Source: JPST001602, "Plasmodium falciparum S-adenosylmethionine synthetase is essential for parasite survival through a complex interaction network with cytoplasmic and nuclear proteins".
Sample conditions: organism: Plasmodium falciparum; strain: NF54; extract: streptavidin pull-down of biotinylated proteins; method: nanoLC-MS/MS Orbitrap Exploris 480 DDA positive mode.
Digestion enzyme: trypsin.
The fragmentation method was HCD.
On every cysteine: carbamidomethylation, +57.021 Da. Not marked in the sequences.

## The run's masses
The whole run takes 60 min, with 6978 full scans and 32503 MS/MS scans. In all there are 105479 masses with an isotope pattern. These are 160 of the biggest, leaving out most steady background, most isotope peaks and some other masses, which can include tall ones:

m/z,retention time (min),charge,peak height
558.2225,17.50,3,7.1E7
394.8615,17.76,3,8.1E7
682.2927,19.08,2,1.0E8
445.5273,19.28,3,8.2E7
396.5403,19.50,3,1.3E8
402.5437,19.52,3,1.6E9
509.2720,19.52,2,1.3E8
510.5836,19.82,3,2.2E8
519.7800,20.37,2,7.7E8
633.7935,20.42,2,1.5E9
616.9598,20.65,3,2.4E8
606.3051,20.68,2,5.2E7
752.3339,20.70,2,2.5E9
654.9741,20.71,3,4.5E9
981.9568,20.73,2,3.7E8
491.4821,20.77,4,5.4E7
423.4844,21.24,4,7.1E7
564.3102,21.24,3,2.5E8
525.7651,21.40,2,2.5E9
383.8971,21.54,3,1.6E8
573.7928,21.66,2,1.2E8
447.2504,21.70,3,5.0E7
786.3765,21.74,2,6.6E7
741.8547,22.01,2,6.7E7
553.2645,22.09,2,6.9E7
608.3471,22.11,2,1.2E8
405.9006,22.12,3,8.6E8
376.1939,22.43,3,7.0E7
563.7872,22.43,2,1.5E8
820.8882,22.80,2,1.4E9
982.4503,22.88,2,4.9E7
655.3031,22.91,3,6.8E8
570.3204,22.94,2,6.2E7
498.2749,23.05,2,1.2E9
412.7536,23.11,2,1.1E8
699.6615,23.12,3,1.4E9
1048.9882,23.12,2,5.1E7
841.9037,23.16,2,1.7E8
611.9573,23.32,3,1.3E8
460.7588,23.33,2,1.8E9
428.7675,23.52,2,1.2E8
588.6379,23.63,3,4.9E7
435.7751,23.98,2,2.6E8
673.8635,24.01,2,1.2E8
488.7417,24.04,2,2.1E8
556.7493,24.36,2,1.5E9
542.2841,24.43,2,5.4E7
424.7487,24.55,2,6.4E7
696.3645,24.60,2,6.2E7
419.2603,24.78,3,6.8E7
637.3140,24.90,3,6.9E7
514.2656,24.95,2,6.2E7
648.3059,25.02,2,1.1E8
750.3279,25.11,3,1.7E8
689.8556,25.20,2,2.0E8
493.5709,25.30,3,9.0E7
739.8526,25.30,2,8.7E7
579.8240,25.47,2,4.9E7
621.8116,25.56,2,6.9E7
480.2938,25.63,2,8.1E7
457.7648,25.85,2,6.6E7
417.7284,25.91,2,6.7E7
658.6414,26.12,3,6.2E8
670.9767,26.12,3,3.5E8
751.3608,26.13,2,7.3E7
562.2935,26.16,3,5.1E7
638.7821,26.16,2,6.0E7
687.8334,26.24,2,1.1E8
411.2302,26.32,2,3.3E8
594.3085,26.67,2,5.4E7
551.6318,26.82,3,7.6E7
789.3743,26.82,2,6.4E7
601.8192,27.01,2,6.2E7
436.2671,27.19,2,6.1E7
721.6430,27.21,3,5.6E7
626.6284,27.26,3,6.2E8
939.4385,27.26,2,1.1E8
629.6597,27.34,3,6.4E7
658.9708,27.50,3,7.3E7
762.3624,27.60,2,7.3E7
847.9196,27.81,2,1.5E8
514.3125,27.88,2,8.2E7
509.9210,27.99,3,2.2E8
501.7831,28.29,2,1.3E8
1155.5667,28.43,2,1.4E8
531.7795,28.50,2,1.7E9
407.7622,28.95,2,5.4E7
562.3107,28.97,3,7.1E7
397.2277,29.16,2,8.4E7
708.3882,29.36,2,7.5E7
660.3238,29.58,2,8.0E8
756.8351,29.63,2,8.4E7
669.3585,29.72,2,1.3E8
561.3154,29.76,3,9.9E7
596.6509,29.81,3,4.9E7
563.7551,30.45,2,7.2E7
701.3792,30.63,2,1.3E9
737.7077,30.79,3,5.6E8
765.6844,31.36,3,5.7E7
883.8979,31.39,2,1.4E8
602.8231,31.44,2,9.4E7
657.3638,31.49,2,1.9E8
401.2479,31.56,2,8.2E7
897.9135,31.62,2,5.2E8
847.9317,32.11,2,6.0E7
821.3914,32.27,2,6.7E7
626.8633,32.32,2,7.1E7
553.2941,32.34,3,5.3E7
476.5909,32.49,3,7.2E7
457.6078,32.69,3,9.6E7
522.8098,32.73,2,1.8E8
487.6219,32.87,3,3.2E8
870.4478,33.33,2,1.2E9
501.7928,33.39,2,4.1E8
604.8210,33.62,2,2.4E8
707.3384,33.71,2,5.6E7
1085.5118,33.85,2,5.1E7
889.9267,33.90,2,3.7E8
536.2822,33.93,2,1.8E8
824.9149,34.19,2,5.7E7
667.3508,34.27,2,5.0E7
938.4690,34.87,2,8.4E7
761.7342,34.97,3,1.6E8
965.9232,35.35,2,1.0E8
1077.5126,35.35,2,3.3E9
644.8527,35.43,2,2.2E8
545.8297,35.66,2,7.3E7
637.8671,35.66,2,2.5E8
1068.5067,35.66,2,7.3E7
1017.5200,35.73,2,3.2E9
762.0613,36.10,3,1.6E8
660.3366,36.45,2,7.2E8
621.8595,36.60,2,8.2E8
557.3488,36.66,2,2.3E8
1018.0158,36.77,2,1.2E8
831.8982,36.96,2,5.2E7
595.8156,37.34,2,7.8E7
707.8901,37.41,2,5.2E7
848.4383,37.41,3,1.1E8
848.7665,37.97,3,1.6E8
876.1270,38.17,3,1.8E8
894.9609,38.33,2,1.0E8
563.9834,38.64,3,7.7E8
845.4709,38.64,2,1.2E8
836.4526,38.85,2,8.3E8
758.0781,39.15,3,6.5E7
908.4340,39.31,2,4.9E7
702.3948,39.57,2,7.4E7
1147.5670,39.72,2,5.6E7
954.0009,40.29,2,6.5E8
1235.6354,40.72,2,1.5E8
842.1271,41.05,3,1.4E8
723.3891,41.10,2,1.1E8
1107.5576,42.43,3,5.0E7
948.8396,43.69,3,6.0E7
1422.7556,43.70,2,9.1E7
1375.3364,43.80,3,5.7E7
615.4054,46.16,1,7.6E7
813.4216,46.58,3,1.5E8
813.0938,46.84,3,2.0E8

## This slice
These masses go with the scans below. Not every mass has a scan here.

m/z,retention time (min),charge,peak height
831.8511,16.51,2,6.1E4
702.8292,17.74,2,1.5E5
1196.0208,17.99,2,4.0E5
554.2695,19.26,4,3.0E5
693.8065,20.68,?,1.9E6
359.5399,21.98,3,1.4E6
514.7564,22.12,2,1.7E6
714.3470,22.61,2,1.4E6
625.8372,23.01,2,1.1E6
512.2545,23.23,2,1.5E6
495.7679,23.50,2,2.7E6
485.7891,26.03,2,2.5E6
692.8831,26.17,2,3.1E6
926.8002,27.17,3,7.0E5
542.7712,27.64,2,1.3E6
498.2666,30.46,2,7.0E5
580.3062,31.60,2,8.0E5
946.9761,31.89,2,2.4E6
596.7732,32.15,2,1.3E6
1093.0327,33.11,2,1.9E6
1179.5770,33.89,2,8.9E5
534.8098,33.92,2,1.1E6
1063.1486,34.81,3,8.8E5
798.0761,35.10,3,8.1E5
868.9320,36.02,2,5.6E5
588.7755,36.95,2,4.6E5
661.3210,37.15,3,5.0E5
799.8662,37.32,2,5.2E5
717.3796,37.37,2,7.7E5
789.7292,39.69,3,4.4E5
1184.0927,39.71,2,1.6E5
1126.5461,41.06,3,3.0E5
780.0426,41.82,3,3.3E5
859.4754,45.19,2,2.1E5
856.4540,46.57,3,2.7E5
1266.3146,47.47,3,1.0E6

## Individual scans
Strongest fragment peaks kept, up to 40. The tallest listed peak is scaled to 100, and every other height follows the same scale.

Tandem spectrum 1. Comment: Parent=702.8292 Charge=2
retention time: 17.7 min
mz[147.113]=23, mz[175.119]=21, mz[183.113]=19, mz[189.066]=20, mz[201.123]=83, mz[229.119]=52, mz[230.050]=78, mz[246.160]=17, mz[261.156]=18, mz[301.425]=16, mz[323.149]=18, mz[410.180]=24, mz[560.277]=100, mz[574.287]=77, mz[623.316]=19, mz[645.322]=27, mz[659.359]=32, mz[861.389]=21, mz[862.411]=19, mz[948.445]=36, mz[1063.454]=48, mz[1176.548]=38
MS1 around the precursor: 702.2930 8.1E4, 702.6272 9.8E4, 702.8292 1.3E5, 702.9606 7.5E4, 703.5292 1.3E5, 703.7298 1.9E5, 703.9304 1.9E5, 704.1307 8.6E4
Peak assignments: y1 (147.113); y5 (574.287); y6 (645.322); y8 (861.389); y9 (948.445); y10 (1063.454); y11 (1176.548); b2 (229.119); a2 (201.123)
Matches: {"EVLDSSEAPTNDK": "99%"}

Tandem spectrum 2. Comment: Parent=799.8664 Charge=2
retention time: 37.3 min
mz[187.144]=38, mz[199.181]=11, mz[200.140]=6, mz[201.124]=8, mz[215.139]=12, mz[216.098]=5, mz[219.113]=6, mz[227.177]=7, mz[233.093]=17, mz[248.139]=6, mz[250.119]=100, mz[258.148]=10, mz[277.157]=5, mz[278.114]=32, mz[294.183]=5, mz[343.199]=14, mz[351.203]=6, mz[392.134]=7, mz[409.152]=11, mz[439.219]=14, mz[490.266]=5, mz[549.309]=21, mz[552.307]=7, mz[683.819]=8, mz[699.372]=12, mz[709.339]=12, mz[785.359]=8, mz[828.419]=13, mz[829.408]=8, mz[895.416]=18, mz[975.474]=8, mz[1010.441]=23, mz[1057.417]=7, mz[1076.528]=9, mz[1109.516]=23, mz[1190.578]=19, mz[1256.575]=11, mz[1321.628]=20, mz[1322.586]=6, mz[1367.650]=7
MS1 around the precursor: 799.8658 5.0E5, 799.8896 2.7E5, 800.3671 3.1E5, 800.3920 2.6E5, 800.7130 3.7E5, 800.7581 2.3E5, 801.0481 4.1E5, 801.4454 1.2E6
Peak assignments: y3 (439.219); y4 (552.307); y5 (699.372); y6 (828.419); y7 (975.474); y8 (1076.528); y9 (1190.578); y10 (1321.628); b2 (278.114); b3 (409.152); y2-H2O (258.148); b3-NH3 (392.134); a2 (250.119); internal-NT (216.098); internal-LY (277.157)
Matches: {"NYMNTFEFLYEK": "99%"}
Probably co-isolated: TIQFVDWCPTGFK/2 at m/z 799.89, with b2 (215.139); y2 (294.183); b3 (343.199); y3 (351.203); b4 (490.266); y6 (709.339); y7 (895.416); y8 (1010.441); y9 (1109.516); y10 (1256.575)

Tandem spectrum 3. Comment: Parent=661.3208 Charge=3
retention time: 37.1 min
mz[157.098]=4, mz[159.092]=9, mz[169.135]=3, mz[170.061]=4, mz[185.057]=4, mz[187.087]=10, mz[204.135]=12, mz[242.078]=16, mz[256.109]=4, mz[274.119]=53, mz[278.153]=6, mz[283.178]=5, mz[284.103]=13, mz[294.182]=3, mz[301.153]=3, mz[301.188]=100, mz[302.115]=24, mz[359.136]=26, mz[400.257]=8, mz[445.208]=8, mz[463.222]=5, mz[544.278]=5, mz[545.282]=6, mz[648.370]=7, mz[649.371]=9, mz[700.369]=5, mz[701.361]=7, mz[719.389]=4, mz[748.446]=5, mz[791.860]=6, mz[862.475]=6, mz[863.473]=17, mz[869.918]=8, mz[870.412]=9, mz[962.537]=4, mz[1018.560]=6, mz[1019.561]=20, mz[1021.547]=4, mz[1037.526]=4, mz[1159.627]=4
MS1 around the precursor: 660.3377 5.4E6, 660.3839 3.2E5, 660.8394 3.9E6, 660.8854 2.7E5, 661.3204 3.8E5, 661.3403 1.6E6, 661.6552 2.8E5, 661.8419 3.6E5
Peak assignments: no assignments
Matches: no confident match
A peptide near this m/z would explain some peaks: DWGVDVFTVPGK/2 at m/z 660.34, with y2 (204.135); y3 (301.188); b2 (302.115); b3 (359.136); y4 (400.257); y6 (648.370); y10 (1018.560)

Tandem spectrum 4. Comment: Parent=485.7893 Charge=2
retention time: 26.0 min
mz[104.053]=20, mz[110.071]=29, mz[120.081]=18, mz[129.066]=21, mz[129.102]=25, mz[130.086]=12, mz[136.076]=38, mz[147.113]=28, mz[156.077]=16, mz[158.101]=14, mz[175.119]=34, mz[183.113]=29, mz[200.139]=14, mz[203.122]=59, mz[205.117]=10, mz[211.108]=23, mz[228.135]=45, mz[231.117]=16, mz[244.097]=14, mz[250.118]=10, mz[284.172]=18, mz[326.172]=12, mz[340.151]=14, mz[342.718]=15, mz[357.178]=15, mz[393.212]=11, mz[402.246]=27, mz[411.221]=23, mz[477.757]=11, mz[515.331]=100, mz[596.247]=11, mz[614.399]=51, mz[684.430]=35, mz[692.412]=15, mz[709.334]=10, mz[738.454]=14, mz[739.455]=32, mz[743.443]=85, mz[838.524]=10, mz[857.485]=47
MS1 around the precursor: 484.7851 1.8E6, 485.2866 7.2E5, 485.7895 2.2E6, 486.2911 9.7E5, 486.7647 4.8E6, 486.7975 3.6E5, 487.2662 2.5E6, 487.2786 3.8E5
Peak assignments: y1 (175.119); y3 (402.246); y4 (515.331); y5 (614.399); y6 (743.443); y7 (857.485); b2 (228.135); b3 (357.178); b2-NH3 (211.108); b3-NH3 (340.151); a2 (200.139)
Matches: {"LNEVINIR": "99%"}

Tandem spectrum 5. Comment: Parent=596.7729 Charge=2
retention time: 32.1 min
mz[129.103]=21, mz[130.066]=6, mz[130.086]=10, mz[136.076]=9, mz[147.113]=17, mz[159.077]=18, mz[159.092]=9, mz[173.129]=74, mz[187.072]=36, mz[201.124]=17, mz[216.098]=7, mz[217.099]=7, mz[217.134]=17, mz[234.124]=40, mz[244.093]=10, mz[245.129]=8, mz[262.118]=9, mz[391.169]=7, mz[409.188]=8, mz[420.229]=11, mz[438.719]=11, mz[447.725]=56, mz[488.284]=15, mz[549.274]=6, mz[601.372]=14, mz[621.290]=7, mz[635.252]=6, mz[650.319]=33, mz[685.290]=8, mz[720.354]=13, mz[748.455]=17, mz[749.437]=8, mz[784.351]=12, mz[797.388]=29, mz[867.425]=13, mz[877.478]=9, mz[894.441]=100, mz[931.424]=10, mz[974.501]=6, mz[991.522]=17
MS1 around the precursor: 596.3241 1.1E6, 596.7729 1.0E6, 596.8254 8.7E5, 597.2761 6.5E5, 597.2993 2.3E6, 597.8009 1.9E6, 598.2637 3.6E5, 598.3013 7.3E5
Peak assignments: y1 (147.113); y5 (685.290); y6 (784.351); y7 (931.424); b2 (262.118); b3 (409.188); y1-H2O (129.103); y1-NH3 (130.086); y5-CH4SO (621.290); y6-CH4SO (720.354); y7-CH4SO (867.425); a2 (234.124)
Matches: {"NFFVDEFM[+15.9949]K": "99%"}
Probably co-isolated: DALPFTECLK/2 at m/z 597.30, with b2 (187.072); y3 (420.229); y4 (549.274); y5 (650.319); y6 (797.388); y7 (894.441)

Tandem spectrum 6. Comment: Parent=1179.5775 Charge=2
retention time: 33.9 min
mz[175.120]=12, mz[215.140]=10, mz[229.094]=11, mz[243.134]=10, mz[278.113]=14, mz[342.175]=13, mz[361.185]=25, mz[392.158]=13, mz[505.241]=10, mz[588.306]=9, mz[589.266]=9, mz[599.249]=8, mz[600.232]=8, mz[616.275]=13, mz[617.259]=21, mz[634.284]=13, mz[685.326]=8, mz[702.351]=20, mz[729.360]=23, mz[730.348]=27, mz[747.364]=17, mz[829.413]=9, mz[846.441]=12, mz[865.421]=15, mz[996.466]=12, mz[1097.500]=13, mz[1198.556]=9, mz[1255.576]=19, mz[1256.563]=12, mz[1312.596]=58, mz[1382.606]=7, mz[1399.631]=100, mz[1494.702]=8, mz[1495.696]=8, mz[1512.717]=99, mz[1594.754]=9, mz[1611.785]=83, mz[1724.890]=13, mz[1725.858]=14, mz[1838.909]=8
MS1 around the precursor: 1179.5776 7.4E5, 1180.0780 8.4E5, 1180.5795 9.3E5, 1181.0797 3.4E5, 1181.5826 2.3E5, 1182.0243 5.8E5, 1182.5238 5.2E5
Peak assignments: y1 (175.120); y3 (361.185); y5 (588.306); y6 (702.351); y7 (865.421); y8 (996.466); y9 (1097.500); y10 (1198.556); y11 (1255.576); y12 (1312.596); y13 (1399.631); y14 (1512.717); y15 (1611.785); y16 (1724.890); y17 (1838.909); b2 (243.134); b5 (634.284); b6 (747.364); b7 (846.441); y6-NH3 (685.326); y13-NH3 (1382.606); y14-H2O (1494.702); y14-NH3 (1495.696); y15-NH3 (1594.754); b5-H2O (616.275); b5-NH3 (617.259); b6-H2O (729.360); b6-NH3 (730.348); b7-NH3 (829.413); a2 (215.140); internal-NN (229.094); internal-YN (278.113); internal-YNN (392.158); internal-LYNN (505.241)
Matches: {"ELYNNIVLSGGTTMYNNIGER": "99%"}

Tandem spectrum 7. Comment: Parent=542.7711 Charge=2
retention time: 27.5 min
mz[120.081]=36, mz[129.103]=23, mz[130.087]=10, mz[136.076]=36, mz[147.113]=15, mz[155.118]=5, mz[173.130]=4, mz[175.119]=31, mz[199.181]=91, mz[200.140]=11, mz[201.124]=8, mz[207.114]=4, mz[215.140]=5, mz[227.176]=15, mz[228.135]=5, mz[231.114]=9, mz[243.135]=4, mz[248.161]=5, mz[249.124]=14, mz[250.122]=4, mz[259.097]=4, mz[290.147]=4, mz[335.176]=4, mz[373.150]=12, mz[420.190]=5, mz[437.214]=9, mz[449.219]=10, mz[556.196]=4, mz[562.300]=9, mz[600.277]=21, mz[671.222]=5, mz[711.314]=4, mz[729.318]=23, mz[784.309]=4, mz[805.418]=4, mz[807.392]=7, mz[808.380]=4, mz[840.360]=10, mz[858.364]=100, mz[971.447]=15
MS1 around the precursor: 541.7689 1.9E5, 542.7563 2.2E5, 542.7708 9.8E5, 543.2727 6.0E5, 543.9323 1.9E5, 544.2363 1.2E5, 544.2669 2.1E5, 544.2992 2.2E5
Peak assignments: y1 (175.119); y2 (290.147); y3 (437.214); y4 (600.277); y5 (729.318); y6 (858.364); y7 (971.447); b2 (227.176); y3-NH3 (420.190); y5-H2O (711.314); y6-H2O (840.360); a2 (199.181); internal-IE-CO (215.140); internal-IE (243.135); imm. F (120.081); imm. Y (136.076)
Matches: {"LIEEYFDR": "99%"}

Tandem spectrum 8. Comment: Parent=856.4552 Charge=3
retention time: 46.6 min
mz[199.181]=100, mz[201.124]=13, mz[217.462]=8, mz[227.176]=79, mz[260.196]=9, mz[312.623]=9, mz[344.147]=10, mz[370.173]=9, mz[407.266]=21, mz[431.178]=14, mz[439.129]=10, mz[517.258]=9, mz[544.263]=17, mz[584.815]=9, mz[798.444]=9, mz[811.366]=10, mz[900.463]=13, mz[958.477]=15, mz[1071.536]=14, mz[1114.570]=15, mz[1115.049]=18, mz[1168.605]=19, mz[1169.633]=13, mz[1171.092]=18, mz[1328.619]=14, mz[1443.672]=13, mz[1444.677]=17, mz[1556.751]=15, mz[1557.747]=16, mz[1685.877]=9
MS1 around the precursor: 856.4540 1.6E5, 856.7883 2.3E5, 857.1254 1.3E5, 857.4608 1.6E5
Peak assignments: y2 (260.196); y3 (407.266); y6 (798.444); y7 (958.477); y8 (1071.536); y9 (1168.605); y9++ (584.815); y10 (1328.619); y11 (1443.672); y12 (1556.751); y18++ (1114.570); y19++ (1171.092); b2 (227.176); a2 (199.181); internal-LS (201.124); internal-LDD (344.147); internal-SLDD (431.178); internal-CYD (439.129); y11 iso1 (1444.677); y12 iso1 (1557.747)
Matches: {"ILLSLDDIKLDCPLCYDIFLK": "99%"}

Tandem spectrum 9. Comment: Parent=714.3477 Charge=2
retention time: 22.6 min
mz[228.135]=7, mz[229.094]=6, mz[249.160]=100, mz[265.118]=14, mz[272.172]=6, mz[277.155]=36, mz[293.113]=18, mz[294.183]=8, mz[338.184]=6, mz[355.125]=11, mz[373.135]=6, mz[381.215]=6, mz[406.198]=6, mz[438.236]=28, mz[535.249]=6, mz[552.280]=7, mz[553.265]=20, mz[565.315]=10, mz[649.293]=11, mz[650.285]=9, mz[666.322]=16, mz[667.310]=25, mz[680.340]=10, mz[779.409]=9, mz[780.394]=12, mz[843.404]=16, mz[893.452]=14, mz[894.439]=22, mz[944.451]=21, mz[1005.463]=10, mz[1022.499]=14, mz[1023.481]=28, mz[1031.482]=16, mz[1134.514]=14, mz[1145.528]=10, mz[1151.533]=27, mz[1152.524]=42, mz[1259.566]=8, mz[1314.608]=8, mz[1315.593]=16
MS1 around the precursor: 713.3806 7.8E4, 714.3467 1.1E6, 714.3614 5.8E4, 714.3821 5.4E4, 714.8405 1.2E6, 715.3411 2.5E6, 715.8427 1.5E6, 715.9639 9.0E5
Peak assignments: y2 (294.183); y3 (381.215); y4 (438.236); y5 (552.280); y6 (666.322); y7 (779.409); y8 (893.452); y9 (1022.499); y10 (1151.533); y11 (1314.608); b2 (277.155); b3 (406.198); b4 (535.249); b5 (649.293); b10 (1134.514); y9-NH3 (1005.463); a2 (249.160); internal-NL (228.135); internal-NN (229.094); internal-YE-CO (265.118); internal-YE (293.113); internal-EEN-H2O (355.125); internal-EEN (373.135)
Matches: {"IYEENLNNGSFK": "99%"}

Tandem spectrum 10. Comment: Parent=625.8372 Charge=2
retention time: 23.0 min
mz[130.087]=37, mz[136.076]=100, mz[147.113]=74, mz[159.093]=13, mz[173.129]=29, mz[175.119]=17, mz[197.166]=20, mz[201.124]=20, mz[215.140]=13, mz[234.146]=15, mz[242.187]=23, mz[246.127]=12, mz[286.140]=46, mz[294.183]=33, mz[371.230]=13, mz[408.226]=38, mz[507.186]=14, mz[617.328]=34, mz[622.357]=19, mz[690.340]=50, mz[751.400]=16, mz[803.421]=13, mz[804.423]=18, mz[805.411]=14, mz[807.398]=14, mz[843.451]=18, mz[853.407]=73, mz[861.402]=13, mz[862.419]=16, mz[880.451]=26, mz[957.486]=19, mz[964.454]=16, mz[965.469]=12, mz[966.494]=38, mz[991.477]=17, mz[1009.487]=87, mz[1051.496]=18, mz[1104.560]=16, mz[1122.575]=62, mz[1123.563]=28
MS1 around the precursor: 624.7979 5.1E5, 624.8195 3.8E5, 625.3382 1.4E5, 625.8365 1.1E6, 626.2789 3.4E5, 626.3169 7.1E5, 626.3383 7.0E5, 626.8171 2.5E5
Peak assignments: y1 (147.113); y2 (294.183); y3 (408.226); y5 (622.357); y6 (751.400); y7 (880.451); y8 (1009.487); y9 (1122.575); b2 (242.187); b3 (371.230); b7 (843.451); b8 (957.486); b9 (1104.560); y1-NH3 (130.087); y8-H2O (991.477); p-NH3++ (617.328); internal-TL (215.140)
Matches: {"KLEEETLNFK": "99%"}

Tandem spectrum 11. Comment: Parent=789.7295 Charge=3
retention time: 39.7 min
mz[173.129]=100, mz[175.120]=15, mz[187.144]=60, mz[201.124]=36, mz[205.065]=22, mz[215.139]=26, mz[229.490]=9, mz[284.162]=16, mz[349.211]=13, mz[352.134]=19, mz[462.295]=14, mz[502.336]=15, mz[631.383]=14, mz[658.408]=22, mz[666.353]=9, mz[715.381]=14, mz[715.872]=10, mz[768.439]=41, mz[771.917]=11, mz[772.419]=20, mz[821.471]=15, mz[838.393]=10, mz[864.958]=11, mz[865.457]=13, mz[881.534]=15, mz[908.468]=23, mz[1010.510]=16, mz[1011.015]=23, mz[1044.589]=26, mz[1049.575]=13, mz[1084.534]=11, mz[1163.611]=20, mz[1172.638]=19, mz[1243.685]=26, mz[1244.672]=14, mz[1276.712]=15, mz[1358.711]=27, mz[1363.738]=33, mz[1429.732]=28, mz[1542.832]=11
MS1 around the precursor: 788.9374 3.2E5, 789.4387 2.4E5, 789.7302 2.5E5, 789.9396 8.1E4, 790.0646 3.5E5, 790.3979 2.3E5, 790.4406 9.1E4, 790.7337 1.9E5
Peak assignments: y1 (175.120); y4 (502.336); y5 (631.383); y6 (768.439); y7 (881.534); y8 (1044.589); y9 (1172.638); y10 (1243.685); y11 (1358.711); y12 (1429.732); y12++ (715.381); y13 (1542.832); y13++ (771.917); y15++ (864.958); y16++ (908.468); y18++ (1010.510); b2 (201.124); b3-CH4SO (284.162); a2 (173.129); internal-LT-CO (187.144); internal-M[+15.9949]G (205.065); internal-LT (215.139); internal-M[+15.9949]GF (352.134); y13++ iso1 (772.419); y15++ iso1 (865.457); y18++ iso1 (1011.015)
Matches: {"TVM[+15.9949]GFSGELADAQYLHELLTR": "99%"}

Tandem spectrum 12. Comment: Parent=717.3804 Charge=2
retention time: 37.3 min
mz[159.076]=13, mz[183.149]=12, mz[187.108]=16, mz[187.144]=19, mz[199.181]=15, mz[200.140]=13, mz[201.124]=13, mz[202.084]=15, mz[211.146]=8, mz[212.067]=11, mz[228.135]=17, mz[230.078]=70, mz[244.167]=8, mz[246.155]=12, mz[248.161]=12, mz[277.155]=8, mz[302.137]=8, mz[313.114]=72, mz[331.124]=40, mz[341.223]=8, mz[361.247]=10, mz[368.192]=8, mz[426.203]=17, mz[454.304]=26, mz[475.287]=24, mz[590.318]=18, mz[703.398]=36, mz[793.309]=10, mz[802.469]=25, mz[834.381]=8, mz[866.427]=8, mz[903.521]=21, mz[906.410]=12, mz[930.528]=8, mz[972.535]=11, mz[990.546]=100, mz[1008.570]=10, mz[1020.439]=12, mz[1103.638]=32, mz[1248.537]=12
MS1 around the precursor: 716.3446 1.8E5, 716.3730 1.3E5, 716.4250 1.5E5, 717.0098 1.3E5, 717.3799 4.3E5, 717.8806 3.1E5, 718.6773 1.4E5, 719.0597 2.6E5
Peak assignments: y2 (248.161); y3 (361.247); y4 (475.287); y5 (590.318); y6 (703.398); y7 (802.469); y8 (903.521); y9 (990.546); y10 (1103.638); b2 (230.078); b3 (331.124); y9-H2O (972.535); b2-H2O (212.067); b3-H2O (313.114); b4-H2O (426.203); a2 (202.084); internal-NL-CO (200.140); internal-IS (201.124); internal-NL (228.135)
Matches: {"NDTISTVLDNLTK": "99%"}

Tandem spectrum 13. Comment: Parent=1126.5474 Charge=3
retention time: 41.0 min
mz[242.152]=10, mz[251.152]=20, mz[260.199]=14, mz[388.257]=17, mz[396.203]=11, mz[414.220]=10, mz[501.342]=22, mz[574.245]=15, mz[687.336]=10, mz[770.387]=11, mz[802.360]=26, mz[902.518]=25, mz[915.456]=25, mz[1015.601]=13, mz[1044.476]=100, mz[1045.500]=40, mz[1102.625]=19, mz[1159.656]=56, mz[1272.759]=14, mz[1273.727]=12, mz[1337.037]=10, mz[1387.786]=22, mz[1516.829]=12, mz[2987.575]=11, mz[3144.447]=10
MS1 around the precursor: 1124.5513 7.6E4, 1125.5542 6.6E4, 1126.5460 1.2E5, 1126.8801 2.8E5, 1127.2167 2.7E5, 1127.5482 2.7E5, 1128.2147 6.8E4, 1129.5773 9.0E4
Peak assignments: y2 (260.199); y3 (388.257); y4 (501.342); y7 (902.518); y8 (1015.601); y9 (1102.625); y10 (1159.656); y11 (1272.759); y12 (1387.786); y13 (1516.829); b2 (251.152); b3 (414.220); b4 (574.245); b5 (687.336); b6 (802.360); b7 (915.456); b8 (1044.476); b3-H2O (396.203); internal-IQ (242.152)
Matches: {"HIYCIDIEPYNTNNNEDIGSIQCLLQIK": "99%"}

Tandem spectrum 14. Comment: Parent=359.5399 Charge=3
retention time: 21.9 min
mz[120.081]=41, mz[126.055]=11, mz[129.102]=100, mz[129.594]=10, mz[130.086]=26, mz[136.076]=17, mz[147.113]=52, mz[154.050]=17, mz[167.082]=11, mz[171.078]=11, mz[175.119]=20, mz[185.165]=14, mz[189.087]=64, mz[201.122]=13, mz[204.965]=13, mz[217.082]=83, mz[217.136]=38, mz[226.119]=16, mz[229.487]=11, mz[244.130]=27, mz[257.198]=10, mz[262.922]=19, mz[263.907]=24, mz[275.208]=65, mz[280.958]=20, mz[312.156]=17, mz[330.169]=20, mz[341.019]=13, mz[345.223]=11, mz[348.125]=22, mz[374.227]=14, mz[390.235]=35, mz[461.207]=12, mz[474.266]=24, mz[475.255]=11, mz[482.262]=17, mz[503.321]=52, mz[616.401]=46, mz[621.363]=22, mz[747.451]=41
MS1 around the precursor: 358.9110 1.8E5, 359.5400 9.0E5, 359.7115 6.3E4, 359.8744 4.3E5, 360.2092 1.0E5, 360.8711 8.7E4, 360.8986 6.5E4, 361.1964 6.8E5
Peak assignments: y1 (147.113); y2 (275.208); y3 (390.235); y4 (503.321); y5 (616.401); y6 (747.451); y6++ (374.227); y8++ (482.262); b2 (201.122); b3 (330.169); b4 (461.207); y1-H2O (129.102); y1-NH3 (130.086); y2-H2O (257.198); y2-NH3++ (129.594); b3-H2O (312.156); internal-SEM (348.125)
Matches: {"LSEMILDKK": "99%"}

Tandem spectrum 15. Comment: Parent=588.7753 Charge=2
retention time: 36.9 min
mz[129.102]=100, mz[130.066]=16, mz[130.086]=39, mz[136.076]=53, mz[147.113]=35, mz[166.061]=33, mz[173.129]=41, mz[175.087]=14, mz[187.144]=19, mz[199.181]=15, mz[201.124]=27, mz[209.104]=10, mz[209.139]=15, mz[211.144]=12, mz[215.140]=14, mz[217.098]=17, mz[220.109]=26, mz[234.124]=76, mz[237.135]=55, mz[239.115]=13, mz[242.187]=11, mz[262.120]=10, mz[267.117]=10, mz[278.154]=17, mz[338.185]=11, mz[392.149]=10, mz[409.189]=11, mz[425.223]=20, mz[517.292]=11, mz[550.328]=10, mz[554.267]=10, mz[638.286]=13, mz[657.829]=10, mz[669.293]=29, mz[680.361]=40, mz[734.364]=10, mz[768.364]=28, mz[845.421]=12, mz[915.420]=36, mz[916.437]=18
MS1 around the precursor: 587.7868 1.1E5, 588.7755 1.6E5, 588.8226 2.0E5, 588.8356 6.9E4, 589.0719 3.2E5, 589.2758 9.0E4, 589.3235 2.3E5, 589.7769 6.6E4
Compared with scan 5, the neutral mass is about 16.00 Da lighter. Shared peaks include that scan's b2, b3 and y1. Moved by the same mass: that scan's y5 to 669.293, y6 to 768.364.
Peak assignments: y1 (147.113); y2 (278.154); y3 (425.223); y4 (554.267); y5 (669.293); y6 (768.364); b2 (262.120); b3 (409.189); y1-H2O (129.102); y1-NH3 (130.086); a2 (234.124); internal-DEF (392.149)
Matches: {"NFFVDEFMK": "99%"}

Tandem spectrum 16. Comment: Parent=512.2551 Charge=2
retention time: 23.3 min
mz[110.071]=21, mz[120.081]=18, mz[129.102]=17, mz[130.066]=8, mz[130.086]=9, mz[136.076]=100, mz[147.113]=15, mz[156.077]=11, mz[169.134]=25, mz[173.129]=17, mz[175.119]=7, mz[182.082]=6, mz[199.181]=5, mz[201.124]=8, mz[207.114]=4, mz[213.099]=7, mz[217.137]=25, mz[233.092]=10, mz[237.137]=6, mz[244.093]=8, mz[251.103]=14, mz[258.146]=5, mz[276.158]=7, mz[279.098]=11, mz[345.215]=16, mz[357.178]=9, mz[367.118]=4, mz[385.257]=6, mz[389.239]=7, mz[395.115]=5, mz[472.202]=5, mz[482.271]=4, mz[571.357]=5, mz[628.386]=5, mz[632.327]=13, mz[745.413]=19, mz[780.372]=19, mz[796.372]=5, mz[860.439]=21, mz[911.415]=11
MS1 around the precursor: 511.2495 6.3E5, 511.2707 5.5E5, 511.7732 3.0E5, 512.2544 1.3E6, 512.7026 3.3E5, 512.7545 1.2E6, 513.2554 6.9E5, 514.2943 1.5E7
Peak assignments: y1 (147.113); y2 (276.158); y3 (389.239); y5 (632.327); y6 (745.413); y7 (860.439); b2 (279.098); y1-H2O (129.102); y1-NH3 (130.086); y2-H2O (258.146); a2 (251.103); internal-NE (244.093); internal-INE (357.178); internal-DINE (472.202); imm. Y (136.076)
Matches: {"YDINELEK": "98%"}

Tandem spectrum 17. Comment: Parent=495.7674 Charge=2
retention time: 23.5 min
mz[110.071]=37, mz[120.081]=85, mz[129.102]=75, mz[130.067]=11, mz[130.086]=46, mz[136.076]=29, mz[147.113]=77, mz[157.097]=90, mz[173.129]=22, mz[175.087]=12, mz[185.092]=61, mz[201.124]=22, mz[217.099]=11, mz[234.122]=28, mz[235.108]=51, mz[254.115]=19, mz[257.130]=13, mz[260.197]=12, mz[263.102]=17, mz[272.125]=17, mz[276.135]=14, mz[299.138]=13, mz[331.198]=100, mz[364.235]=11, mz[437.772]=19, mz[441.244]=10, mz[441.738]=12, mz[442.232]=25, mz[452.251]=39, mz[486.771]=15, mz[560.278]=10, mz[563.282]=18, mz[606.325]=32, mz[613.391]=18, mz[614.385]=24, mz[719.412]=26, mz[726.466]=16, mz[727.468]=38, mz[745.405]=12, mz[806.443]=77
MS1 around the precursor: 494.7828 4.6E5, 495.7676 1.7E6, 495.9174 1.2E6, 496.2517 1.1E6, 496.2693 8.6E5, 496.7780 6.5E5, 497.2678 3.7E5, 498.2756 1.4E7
Peak assignments: y1 (147.113); y3 (331.198); y5 (606.325); y6 (719.412); y7 (806.443); y8++ (452.251); b2 (185.092); b3 (272.125); y1-H2O (129.102); y1-NH3 (130.086); y4-H2O (441.244); y4-NH3 (442.232); b3-H2O (254.115); a2 (157.097); internal-SL-CO (173.129); internal-SL (201.124); internal-FQ (276.135); imm. F (120.081)
Matches: {"SPSLFQPSK": "99%"}

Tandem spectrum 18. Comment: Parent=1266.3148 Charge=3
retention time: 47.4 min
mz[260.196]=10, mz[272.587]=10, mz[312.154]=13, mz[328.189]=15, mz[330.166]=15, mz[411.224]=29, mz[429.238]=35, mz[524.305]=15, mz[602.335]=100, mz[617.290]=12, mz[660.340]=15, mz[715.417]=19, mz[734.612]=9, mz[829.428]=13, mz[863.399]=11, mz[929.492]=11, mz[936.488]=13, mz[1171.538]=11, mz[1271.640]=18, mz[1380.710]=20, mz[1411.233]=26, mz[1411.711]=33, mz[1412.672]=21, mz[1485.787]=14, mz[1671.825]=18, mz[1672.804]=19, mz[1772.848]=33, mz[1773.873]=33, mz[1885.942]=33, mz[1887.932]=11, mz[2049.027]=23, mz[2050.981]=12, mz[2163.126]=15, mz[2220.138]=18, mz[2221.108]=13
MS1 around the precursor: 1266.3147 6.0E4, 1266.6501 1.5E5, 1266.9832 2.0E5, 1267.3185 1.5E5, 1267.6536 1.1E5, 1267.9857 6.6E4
Peak assignments: y5 (602.335); y6 (715.417); y12 (1380.710); y14 (1671.825); y15 (1772.848); y16 (1885.942); y17 (2049.027); y24++ (1411.233); b3 (328.189); b4 (429.238); b8 (829.428); b4-H2O (411.224); b5-H2O (524.305); internal-IDT (330.166); internal-PALTNY (660.340)
Matches: {"VIDTLSAEFPALTNYLYLTYQGQEHDVLPLNMK": "90%"}

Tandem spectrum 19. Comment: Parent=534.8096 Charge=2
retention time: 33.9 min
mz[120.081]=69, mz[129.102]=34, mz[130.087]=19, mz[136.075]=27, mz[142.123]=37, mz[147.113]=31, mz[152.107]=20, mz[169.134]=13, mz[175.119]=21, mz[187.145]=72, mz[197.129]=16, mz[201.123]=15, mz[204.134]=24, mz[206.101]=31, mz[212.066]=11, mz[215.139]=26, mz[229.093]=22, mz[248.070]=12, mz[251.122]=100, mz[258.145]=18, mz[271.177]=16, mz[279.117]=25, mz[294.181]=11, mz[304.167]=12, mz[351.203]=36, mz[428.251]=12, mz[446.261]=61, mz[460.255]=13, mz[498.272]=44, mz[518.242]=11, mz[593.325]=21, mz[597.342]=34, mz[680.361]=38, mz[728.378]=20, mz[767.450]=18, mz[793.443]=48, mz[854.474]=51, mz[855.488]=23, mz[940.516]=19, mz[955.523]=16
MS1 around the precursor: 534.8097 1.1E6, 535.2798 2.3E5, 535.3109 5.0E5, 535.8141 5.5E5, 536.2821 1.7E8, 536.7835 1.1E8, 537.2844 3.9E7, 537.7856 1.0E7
Peak assignments: y1 (147.113); y2 (204.134); y3 (351.203); y4 (498.272); y5 (597.342); y7 (767.450); y8 (854.474); y9 (955.523); b2 (215.139); y1-H2O (129.102); y1-NH3 (130.087); b2-H2O (197.129); a2 (187.145); internal-SGI (258.145); imm. F (120.081)
Matches: {"LTSGIVFFGK": "99%"}

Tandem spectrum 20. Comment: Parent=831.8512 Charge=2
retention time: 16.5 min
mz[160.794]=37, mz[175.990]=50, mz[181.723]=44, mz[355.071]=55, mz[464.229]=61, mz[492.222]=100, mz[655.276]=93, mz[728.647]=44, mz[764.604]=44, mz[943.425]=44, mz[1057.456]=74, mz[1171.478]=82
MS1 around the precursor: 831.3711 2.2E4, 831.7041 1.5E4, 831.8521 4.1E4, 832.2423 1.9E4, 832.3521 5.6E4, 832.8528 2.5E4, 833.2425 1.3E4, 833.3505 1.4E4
Peak assignments: y9 (1057.456); y10 (1171.478); b5 (492.222)
Matches: {"[-17.0265]-QGSVHNNMSNSYGER": "30%"}

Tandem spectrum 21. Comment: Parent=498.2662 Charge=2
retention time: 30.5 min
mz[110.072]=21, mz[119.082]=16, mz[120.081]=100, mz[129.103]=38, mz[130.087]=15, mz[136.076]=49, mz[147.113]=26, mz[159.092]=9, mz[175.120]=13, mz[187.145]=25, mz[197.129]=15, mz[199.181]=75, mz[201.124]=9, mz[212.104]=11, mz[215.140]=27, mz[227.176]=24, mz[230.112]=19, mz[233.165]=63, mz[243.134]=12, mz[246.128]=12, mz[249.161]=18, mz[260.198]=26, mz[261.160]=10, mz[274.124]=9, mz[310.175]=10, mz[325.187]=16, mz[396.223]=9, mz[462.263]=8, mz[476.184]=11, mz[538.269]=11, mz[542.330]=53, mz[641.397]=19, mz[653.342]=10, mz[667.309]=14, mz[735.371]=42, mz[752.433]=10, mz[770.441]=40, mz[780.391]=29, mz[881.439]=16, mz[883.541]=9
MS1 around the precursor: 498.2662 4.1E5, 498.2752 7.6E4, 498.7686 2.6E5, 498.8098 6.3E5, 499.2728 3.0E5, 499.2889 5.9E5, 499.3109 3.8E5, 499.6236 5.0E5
Peak assignments: y1 (147.113); y2 (260.198); y6 (735.371); b2 (261.160); y1-H2O (129.103); y1-NH3 (130.087); a2 (233.165); internal-CISD (476.184); imm. F (120.081)
Matches: {"FICISDLK": "99%"}

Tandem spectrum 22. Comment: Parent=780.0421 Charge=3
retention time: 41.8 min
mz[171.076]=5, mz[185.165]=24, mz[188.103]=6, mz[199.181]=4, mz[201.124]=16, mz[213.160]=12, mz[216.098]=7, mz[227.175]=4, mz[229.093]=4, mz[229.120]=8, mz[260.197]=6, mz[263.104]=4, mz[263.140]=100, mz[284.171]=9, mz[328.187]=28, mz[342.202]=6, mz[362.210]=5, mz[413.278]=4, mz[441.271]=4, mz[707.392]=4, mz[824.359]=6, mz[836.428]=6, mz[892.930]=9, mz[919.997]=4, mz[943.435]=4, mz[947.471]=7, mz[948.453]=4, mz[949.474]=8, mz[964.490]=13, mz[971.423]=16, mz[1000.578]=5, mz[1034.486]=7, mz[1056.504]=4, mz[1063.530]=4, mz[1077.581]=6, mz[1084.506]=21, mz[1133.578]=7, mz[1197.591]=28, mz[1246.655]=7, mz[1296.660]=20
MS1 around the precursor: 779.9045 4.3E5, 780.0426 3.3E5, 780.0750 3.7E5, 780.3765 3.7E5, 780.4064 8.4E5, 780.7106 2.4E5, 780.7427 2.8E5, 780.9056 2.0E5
Peak assignments: y2 (284.171); y5 (707.392); y6 (836.428); y7 (964.490); y8 (1077.581); b2 (216.098); y7-NH3 (947.471); a2 (188.103)
Matches: {"NTENNLSMEDLIQEYFIHK": "90%"}

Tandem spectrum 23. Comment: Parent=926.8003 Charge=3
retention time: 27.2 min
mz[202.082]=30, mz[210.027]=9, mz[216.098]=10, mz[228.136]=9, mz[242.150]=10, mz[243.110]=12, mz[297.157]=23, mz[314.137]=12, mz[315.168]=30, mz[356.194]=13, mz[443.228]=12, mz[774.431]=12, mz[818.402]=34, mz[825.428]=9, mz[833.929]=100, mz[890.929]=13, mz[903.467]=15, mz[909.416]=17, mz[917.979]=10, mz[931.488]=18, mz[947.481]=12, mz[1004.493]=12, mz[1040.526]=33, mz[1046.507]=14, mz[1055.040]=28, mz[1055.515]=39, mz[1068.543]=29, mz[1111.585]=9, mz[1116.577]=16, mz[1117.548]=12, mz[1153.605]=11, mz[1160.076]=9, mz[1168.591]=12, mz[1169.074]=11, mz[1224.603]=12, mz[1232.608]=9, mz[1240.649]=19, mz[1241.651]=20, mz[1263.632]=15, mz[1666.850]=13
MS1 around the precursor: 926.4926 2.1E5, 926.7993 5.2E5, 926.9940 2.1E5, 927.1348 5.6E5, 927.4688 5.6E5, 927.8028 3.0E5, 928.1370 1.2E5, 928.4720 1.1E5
Peak assignments: y7 (818.402); y8 (931.488); y9 (1068.543); y15++ (890.929); y16++ (947.481); y17++ (1004.493); y18++ (1055.040); y20++ (1168.591); y21++ (1232.608); b2 (202.082); b3 (315.168); b4 (443.228); y18-NH3++ (1046.507); y20-NH3++ (1160.076); b3-H2O (297.157); b11-NH3 (1224.603); internal-TN (216.098); internal-NI (228.136); internal-IQ (242.150); internal-QN (243.110); internal-IQN (356.194)
Matches: {"NSIQNITNLNEQNNIHISNENNIK": "90%"}

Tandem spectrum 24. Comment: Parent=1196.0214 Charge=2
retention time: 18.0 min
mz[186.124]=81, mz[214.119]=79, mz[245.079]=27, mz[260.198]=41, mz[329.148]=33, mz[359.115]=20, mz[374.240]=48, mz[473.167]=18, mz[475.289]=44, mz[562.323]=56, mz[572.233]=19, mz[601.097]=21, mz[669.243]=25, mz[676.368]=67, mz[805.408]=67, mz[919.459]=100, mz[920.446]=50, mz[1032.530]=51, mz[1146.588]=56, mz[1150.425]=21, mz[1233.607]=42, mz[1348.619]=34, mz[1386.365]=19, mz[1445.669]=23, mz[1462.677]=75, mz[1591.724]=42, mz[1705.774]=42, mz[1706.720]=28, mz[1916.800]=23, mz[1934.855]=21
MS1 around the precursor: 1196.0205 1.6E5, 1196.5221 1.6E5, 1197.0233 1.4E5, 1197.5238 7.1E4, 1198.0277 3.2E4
Peak assignments: y2 (260.198); y3 (374.240); y4 (475.289); y5 (562.323); y6 (676.368); y7 (805.408); y8 (919.459); y9 (1032.530); y10 (1146.588); y11 (1233.607); y12 (1348.619); y13 (1462.677); y14 (1591.724); y15 (1705.774); b2 (214.119); b3 (329.148); b5 (572.233); y13-NH3 (1445.669); y17-NH3 (1916.800); b6-NH3 (669.243); a2 (186.124); internal-DE (245.079); internal-DENN (473.167)
Matches: {"NVDENNNENDSNLNENSTNLK": "99%"}

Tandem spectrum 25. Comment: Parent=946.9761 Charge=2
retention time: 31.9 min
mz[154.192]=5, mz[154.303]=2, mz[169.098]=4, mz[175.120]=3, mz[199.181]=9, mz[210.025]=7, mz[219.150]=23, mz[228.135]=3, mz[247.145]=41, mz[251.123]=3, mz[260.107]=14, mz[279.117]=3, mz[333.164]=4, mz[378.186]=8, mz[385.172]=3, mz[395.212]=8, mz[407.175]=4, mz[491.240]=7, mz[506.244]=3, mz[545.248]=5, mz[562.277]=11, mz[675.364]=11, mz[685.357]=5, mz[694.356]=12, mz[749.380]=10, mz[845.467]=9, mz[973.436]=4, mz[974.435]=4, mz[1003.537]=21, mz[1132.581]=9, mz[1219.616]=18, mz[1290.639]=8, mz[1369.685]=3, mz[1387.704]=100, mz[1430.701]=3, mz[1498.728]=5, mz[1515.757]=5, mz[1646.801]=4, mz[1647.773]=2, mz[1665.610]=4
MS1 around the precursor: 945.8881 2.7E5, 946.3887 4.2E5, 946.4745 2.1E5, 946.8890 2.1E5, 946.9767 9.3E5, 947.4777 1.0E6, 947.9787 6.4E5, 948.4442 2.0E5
Peak assignments: no assignments
Matches: unassigned

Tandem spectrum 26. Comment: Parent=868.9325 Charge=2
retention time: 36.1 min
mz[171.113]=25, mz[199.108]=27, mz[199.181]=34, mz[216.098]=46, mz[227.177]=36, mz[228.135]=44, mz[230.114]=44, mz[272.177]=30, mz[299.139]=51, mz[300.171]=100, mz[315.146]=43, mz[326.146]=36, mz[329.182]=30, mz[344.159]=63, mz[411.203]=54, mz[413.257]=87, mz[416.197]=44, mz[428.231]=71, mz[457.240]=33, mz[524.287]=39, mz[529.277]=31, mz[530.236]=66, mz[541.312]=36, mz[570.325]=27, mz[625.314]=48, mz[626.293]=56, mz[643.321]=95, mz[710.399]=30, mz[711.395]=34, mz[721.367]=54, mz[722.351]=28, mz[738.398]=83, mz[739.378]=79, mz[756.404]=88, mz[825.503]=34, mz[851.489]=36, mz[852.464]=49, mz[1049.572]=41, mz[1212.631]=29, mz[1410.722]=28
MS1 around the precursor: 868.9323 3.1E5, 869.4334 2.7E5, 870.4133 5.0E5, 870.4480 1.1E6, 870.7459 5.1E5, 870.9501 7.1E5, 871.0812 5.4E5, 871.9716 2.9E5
Peak assignments: y9 (1049.572); y10 (1212.631); y12 (1410.722); a2 (299.139)
Matches: {"YYPTYGYDILNNIK": "60%"}

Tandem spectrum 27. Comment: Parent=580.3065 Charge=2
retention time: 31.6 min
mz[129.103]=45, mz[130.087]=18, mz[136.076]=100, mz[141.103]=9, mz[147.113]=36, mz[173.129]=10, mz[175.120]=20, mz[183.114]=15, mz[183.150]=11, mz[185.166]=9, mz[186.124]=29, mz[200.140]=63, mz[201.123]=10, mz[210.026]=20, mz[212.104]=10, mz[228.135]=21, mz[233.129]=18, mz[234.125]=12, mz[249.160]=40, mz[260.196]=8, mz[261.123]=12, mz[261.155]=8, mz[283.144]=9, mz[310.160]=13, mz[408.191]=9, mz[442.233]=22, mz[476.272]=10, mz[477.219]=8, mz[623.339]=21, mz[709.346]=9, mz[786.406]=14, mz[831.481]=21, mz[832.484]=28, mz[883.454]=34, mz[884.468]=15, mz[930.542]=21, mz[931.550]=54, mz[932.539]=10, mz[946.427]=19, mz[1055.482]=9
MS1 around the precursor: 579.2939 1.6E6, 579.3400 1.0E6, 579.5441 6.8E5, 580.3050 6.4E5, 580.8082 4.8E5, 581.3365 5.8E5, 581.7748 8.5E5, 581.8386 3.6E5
Peak assignments: y1 (147.113); y4 (476.272); y5 (623.339); y6 (786.406); y7 (883.454); y7++ (442.233); b7 (884.468); y1-H2O (129.103); y1-NH3 (130.087); a2 (249.160); internal-PYF (408.191); imm. Y (136.076)
Matches: {"IYPYFSIEK": "99%"}

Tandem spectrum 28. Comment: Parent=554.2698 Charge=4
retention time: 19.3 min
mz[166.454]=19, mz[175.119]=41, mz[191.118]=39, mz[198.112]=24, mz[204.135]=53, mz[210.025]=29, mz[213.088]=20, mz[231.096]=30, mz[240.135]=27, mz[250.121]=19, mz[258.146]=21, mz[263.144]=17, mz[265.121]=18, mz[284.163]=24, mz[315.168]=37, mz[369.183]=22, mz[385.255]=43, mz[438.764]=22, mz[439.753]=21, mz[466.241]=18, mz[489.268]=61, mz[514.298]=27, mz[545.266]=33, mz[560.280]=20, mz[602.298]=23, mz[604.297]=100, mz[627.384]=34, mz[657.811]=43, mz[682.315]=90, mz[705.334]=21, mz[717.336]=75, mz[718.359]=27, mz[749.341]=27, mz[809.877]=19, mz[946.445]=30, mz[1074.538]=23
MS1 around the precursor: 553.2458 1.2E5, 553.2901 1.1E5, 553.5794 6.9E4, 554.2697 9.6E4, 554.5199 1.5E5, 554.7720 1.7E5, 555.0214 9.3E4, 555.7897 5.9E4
Peak assignments: y2 (204.135); y5 (489.268); y6 (604.297); y9 (946.445); y10 (1074.538); y11++ (602.298); y13++ (717.336); b6 (682.315); b13++ (749.341); y3-H2O (315.168); y12-H2O++ (657.811); internal-TE-H2O (213.088); internal-TE (231.096); internal-EK-H2O (240.135); internal-EK (258.146); internal-THNL (466.241)
Matches: {"STHNLEVTEEKNDLN[+0.9840]GVEGK": "90%"}

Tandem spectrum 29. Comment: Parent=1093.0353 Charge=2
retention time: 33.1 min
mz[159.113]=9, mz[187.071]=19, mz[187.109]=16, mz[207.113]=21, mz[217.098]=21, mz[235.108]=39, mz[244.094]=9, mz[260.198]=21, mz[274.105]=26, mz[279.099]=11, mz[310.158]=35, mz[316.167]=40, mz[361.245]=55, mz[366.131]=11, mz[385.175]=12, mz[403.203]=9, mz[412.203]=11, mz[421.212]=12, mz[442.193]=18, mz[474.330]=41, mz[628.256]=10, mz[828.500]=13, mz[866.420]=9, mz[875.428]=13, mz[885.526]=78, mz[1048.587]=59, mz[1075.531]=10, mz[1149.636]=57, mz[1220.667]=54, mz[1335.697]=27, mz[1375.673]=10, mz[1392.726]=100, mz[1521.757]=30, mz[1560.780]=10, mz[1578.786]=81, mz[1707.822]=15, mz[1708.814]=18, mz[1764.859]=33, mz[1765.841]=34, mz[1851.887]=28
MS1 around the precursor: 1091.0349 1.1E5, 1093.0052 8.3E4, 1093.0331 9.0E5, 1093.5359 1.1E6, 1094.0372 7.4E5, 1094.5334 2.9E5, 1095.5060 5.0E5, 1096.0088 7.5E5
Peak assignments: y2 (260.198); y3 (361.245); y4 (474.330); y5 (828.500); y6 (885.526); y7 (1048.587); y8 (1149.636); y9 (1220.667); y10 (1335.697); y11 (1392.726); y12 (1521.757); y13 (1578.786); y14 (1707.822); y15 (1764.859); y16 (1851.887); b2 (235.108); b4 (421.212); y13-H2O (1560.780); b2-H2O (217.098); b3-H2O (316.167); b4-H2O (403.203); a2 (207.113); internal-SV-CO (159.113); internal-GE (187.071); internal-SV (187.109); internal-GEG (244.094); internal-SGE (274.105); internal-GK[+226.0776] (412.203); y14 iso1 (1708.814)
Matches: {"FSVSGEGEGDATYGK[+226.0776]LTLK": "90%"}

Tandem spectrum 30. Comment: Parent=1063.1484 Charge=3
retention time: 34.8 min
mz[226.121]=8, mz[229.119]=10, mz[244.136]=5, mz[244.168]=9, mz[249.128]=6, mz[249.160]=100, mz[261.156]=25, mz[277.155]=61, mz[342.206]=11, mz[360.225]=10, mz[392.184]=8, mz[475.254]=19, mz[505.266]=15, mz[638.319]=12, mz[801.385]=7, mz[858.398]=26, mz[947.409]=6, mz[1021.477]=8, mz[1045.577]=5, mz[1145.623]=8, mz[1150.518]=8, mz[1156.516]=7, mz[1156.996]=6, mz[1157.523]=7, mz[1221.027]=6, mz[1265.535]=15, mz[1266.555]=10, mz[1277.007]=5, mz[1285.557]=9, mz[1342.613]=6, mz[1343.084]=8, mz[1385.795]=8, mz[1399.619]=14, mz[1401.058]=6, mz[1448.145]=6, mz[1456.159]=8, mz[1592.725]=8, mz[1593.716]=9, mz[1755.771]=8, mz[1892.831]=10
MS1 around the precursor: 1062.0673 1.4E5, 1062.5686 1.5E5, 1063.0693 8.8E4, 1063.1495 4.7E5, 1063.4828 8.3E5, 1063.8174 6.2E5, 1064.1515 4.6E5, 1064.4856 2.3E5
Peak assignments: y2 (261.156); y3 (360.225); y4 (475.254); y5 (638.319); y6 (801.385); y7 (858.398); y8 (1021.477); y9 (1150.518); y10 (1265.535); y13 (1592.725); y14 (1755.771); y15 (1892.831); y19++ (1156.516); y20++ (1221.027); y21++ (1285.557); y23++ (1399.619); y24++ (1456.159); b2 (277.155); b4 (505.266); y4-H2O++ (229.119); y6-H2O++ (392.184); y21-NH3++ (1277.007); b19-NH3++ (1156.996); b21-H2O++ (1266.555); a2 (249.160); internal-LID (342.206); y13 iso1 (1593.716)
Matches: {"YLIDLEENASFHYNNVDEYGYYDVNK": "99%"}

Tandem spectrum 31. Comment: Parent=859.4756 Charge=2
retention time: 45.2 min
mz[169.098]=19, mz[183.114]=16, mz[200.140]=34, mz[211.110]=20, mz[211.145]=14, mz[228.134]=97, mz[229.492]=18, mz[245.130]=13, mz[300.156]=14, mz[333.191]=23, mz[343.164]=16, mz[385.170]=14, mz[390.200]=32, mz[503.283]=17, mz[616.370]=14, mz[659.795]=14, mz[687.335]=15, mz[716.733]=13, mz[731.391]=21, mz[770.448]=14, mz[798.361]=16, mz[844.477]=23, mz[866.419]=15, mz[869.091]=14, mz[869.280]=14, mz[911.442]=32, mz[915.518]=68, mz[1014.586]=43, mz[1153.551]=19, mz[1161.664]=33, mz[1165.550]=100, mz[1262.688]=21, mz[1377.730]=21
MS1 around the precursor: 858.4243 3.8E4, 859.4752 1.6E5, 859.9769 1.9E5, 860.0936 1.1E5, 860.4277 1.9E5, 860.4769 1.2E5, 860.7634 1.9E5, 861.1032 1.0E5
Peak assignments: y3 (390.200); y4 (503.283); y5 (616.370); y6 (731.391); y7 (844.477); y8 (915.518); y9 (1014.586); y10 (1161.664); y11 (1262.688); y12 (1377.730); b2 (228.134); b2-NH3 (211.110); b6-NH3 (687.335); a2 (200.140); internal-ALD (300.156); internal-NID (343.164)
Matches: {"LNIDTFVALDLLNEK": "99%"}

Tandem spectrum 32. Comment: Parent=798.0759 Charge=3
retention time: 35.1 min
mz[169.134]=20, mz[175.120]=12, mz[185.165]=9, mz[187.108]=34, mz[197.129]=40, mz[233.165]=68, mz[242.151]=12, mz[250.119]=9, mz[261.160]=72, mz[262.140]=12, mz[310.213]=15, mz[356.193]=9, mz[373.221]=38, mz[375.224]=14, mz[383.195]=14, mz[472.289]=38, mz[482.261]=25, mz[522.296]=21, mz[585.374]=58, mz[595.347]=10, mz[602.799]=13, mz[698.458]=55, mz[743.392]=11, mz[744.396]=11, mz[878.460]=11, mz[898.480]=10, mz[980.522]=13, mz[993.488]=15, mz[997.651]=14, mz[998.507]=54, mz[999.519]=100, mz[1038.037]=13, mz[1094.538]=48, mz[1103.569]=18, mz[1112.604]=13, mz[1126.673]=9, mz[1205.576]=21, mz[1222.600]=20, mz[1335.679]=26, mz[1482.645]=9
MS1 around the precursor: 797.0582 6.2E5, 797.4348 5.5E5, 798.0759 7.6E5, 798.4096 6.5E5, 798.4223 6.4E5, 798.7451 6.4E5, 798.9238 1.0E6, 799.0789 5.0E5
Peak assignments: y1 (175.120); y3 (373.221); y4 (472.289); y5 (585.374); y6 (698.458); y9 (997.651); y10 (1126.673); y17++ (980.522); y18++ (1038.037); y19++ (1103.569); b2 (187.108); y3-NH3 (356.193); y16-NH3++ (898.480); internal-IVP (310.213)
Matches: {"SVMDFQEEDGKESIVIIVPTR": "99%"}
Probably co-isolated: IFLQTDNEIFIDK/2 at m/z 798.42, with b2 (261.160); y2 (262.140); y3 (375.224); y4 (522.296); y7 (878.460); y8 (993.488); y9 (1094.538); y10 (1222.600); y11 (1335.679)

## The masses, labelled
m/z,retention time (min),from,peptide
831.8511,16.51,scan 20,[-17.0265]-QGSVHNNMSNSYGER (only a guess)
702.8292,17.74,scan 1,EVLDSSEAPTNDK
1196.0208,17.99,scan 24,NVDENNNENDSNLNENSTNLK
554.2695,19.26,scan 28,STHNLEVTEEKNDLN[+0.9840]GVEGK
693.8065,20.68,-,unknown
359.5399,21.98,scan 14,LSEMILDKK
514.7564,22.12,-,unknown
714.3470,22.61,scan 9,IYEENLNNGSFK
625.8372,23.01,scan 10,KLEEETLNFK
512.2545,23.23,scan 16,YDINELEK
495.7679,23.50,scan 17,SPSLFQPSK
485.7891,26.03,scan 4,LNEVINIR
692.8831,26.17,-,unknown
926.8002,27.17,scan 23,NSIQNITNLNEQNNIHISNENNIK
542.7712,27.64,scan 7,LIEEYFDR
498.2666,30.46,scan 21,FICISDLK
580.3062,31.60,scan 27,IYPYFSIEK
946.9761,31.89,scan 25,unknown
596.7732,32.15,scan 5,NFFVDEFM[+15.9949]K
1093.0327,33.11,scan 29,FSVSGEGEGDATYGK[+226.0776]LTLK
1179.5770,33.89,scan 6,ELYNNIVLSGGTTMYNNIGER
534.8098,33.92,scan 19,LTSGIVFFGK
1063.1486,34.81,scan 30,YLIDLEENASFHYNNVDEYGYYDVNK
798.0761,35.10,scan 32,SVMDFQEEDGKESIVIIVPTR
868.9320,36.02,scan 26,YYPTYGYDILNNIK (uncertain)
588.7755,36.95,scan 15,NFFVDEFMK
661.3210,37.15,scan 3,unknown
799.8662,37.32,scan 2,NYMNTFEFLYEK
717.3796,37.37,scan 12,NDTISTVLDNLTK
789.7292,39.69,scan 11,TVM[+15.9949]GFSGELADAQYLHELLTR
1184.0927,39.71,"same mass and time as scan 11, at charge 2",TVM[+15.9949]GFSGELADAQYLHELLTR
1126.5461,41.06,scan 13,HIYCIDIEPYNTNNNEDIGSIQCLLQIK
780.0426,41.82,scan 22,NTENNLSMEDLIQEYFIHK
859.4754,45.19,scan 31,LNIDTFVALDLLNEK
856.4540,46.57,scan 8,ILLSLDDIKLDCPLCYDIFLK
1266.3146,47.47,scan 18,VIDTLSAEFPALTNYLYLTYQGQEHDVLPLNMK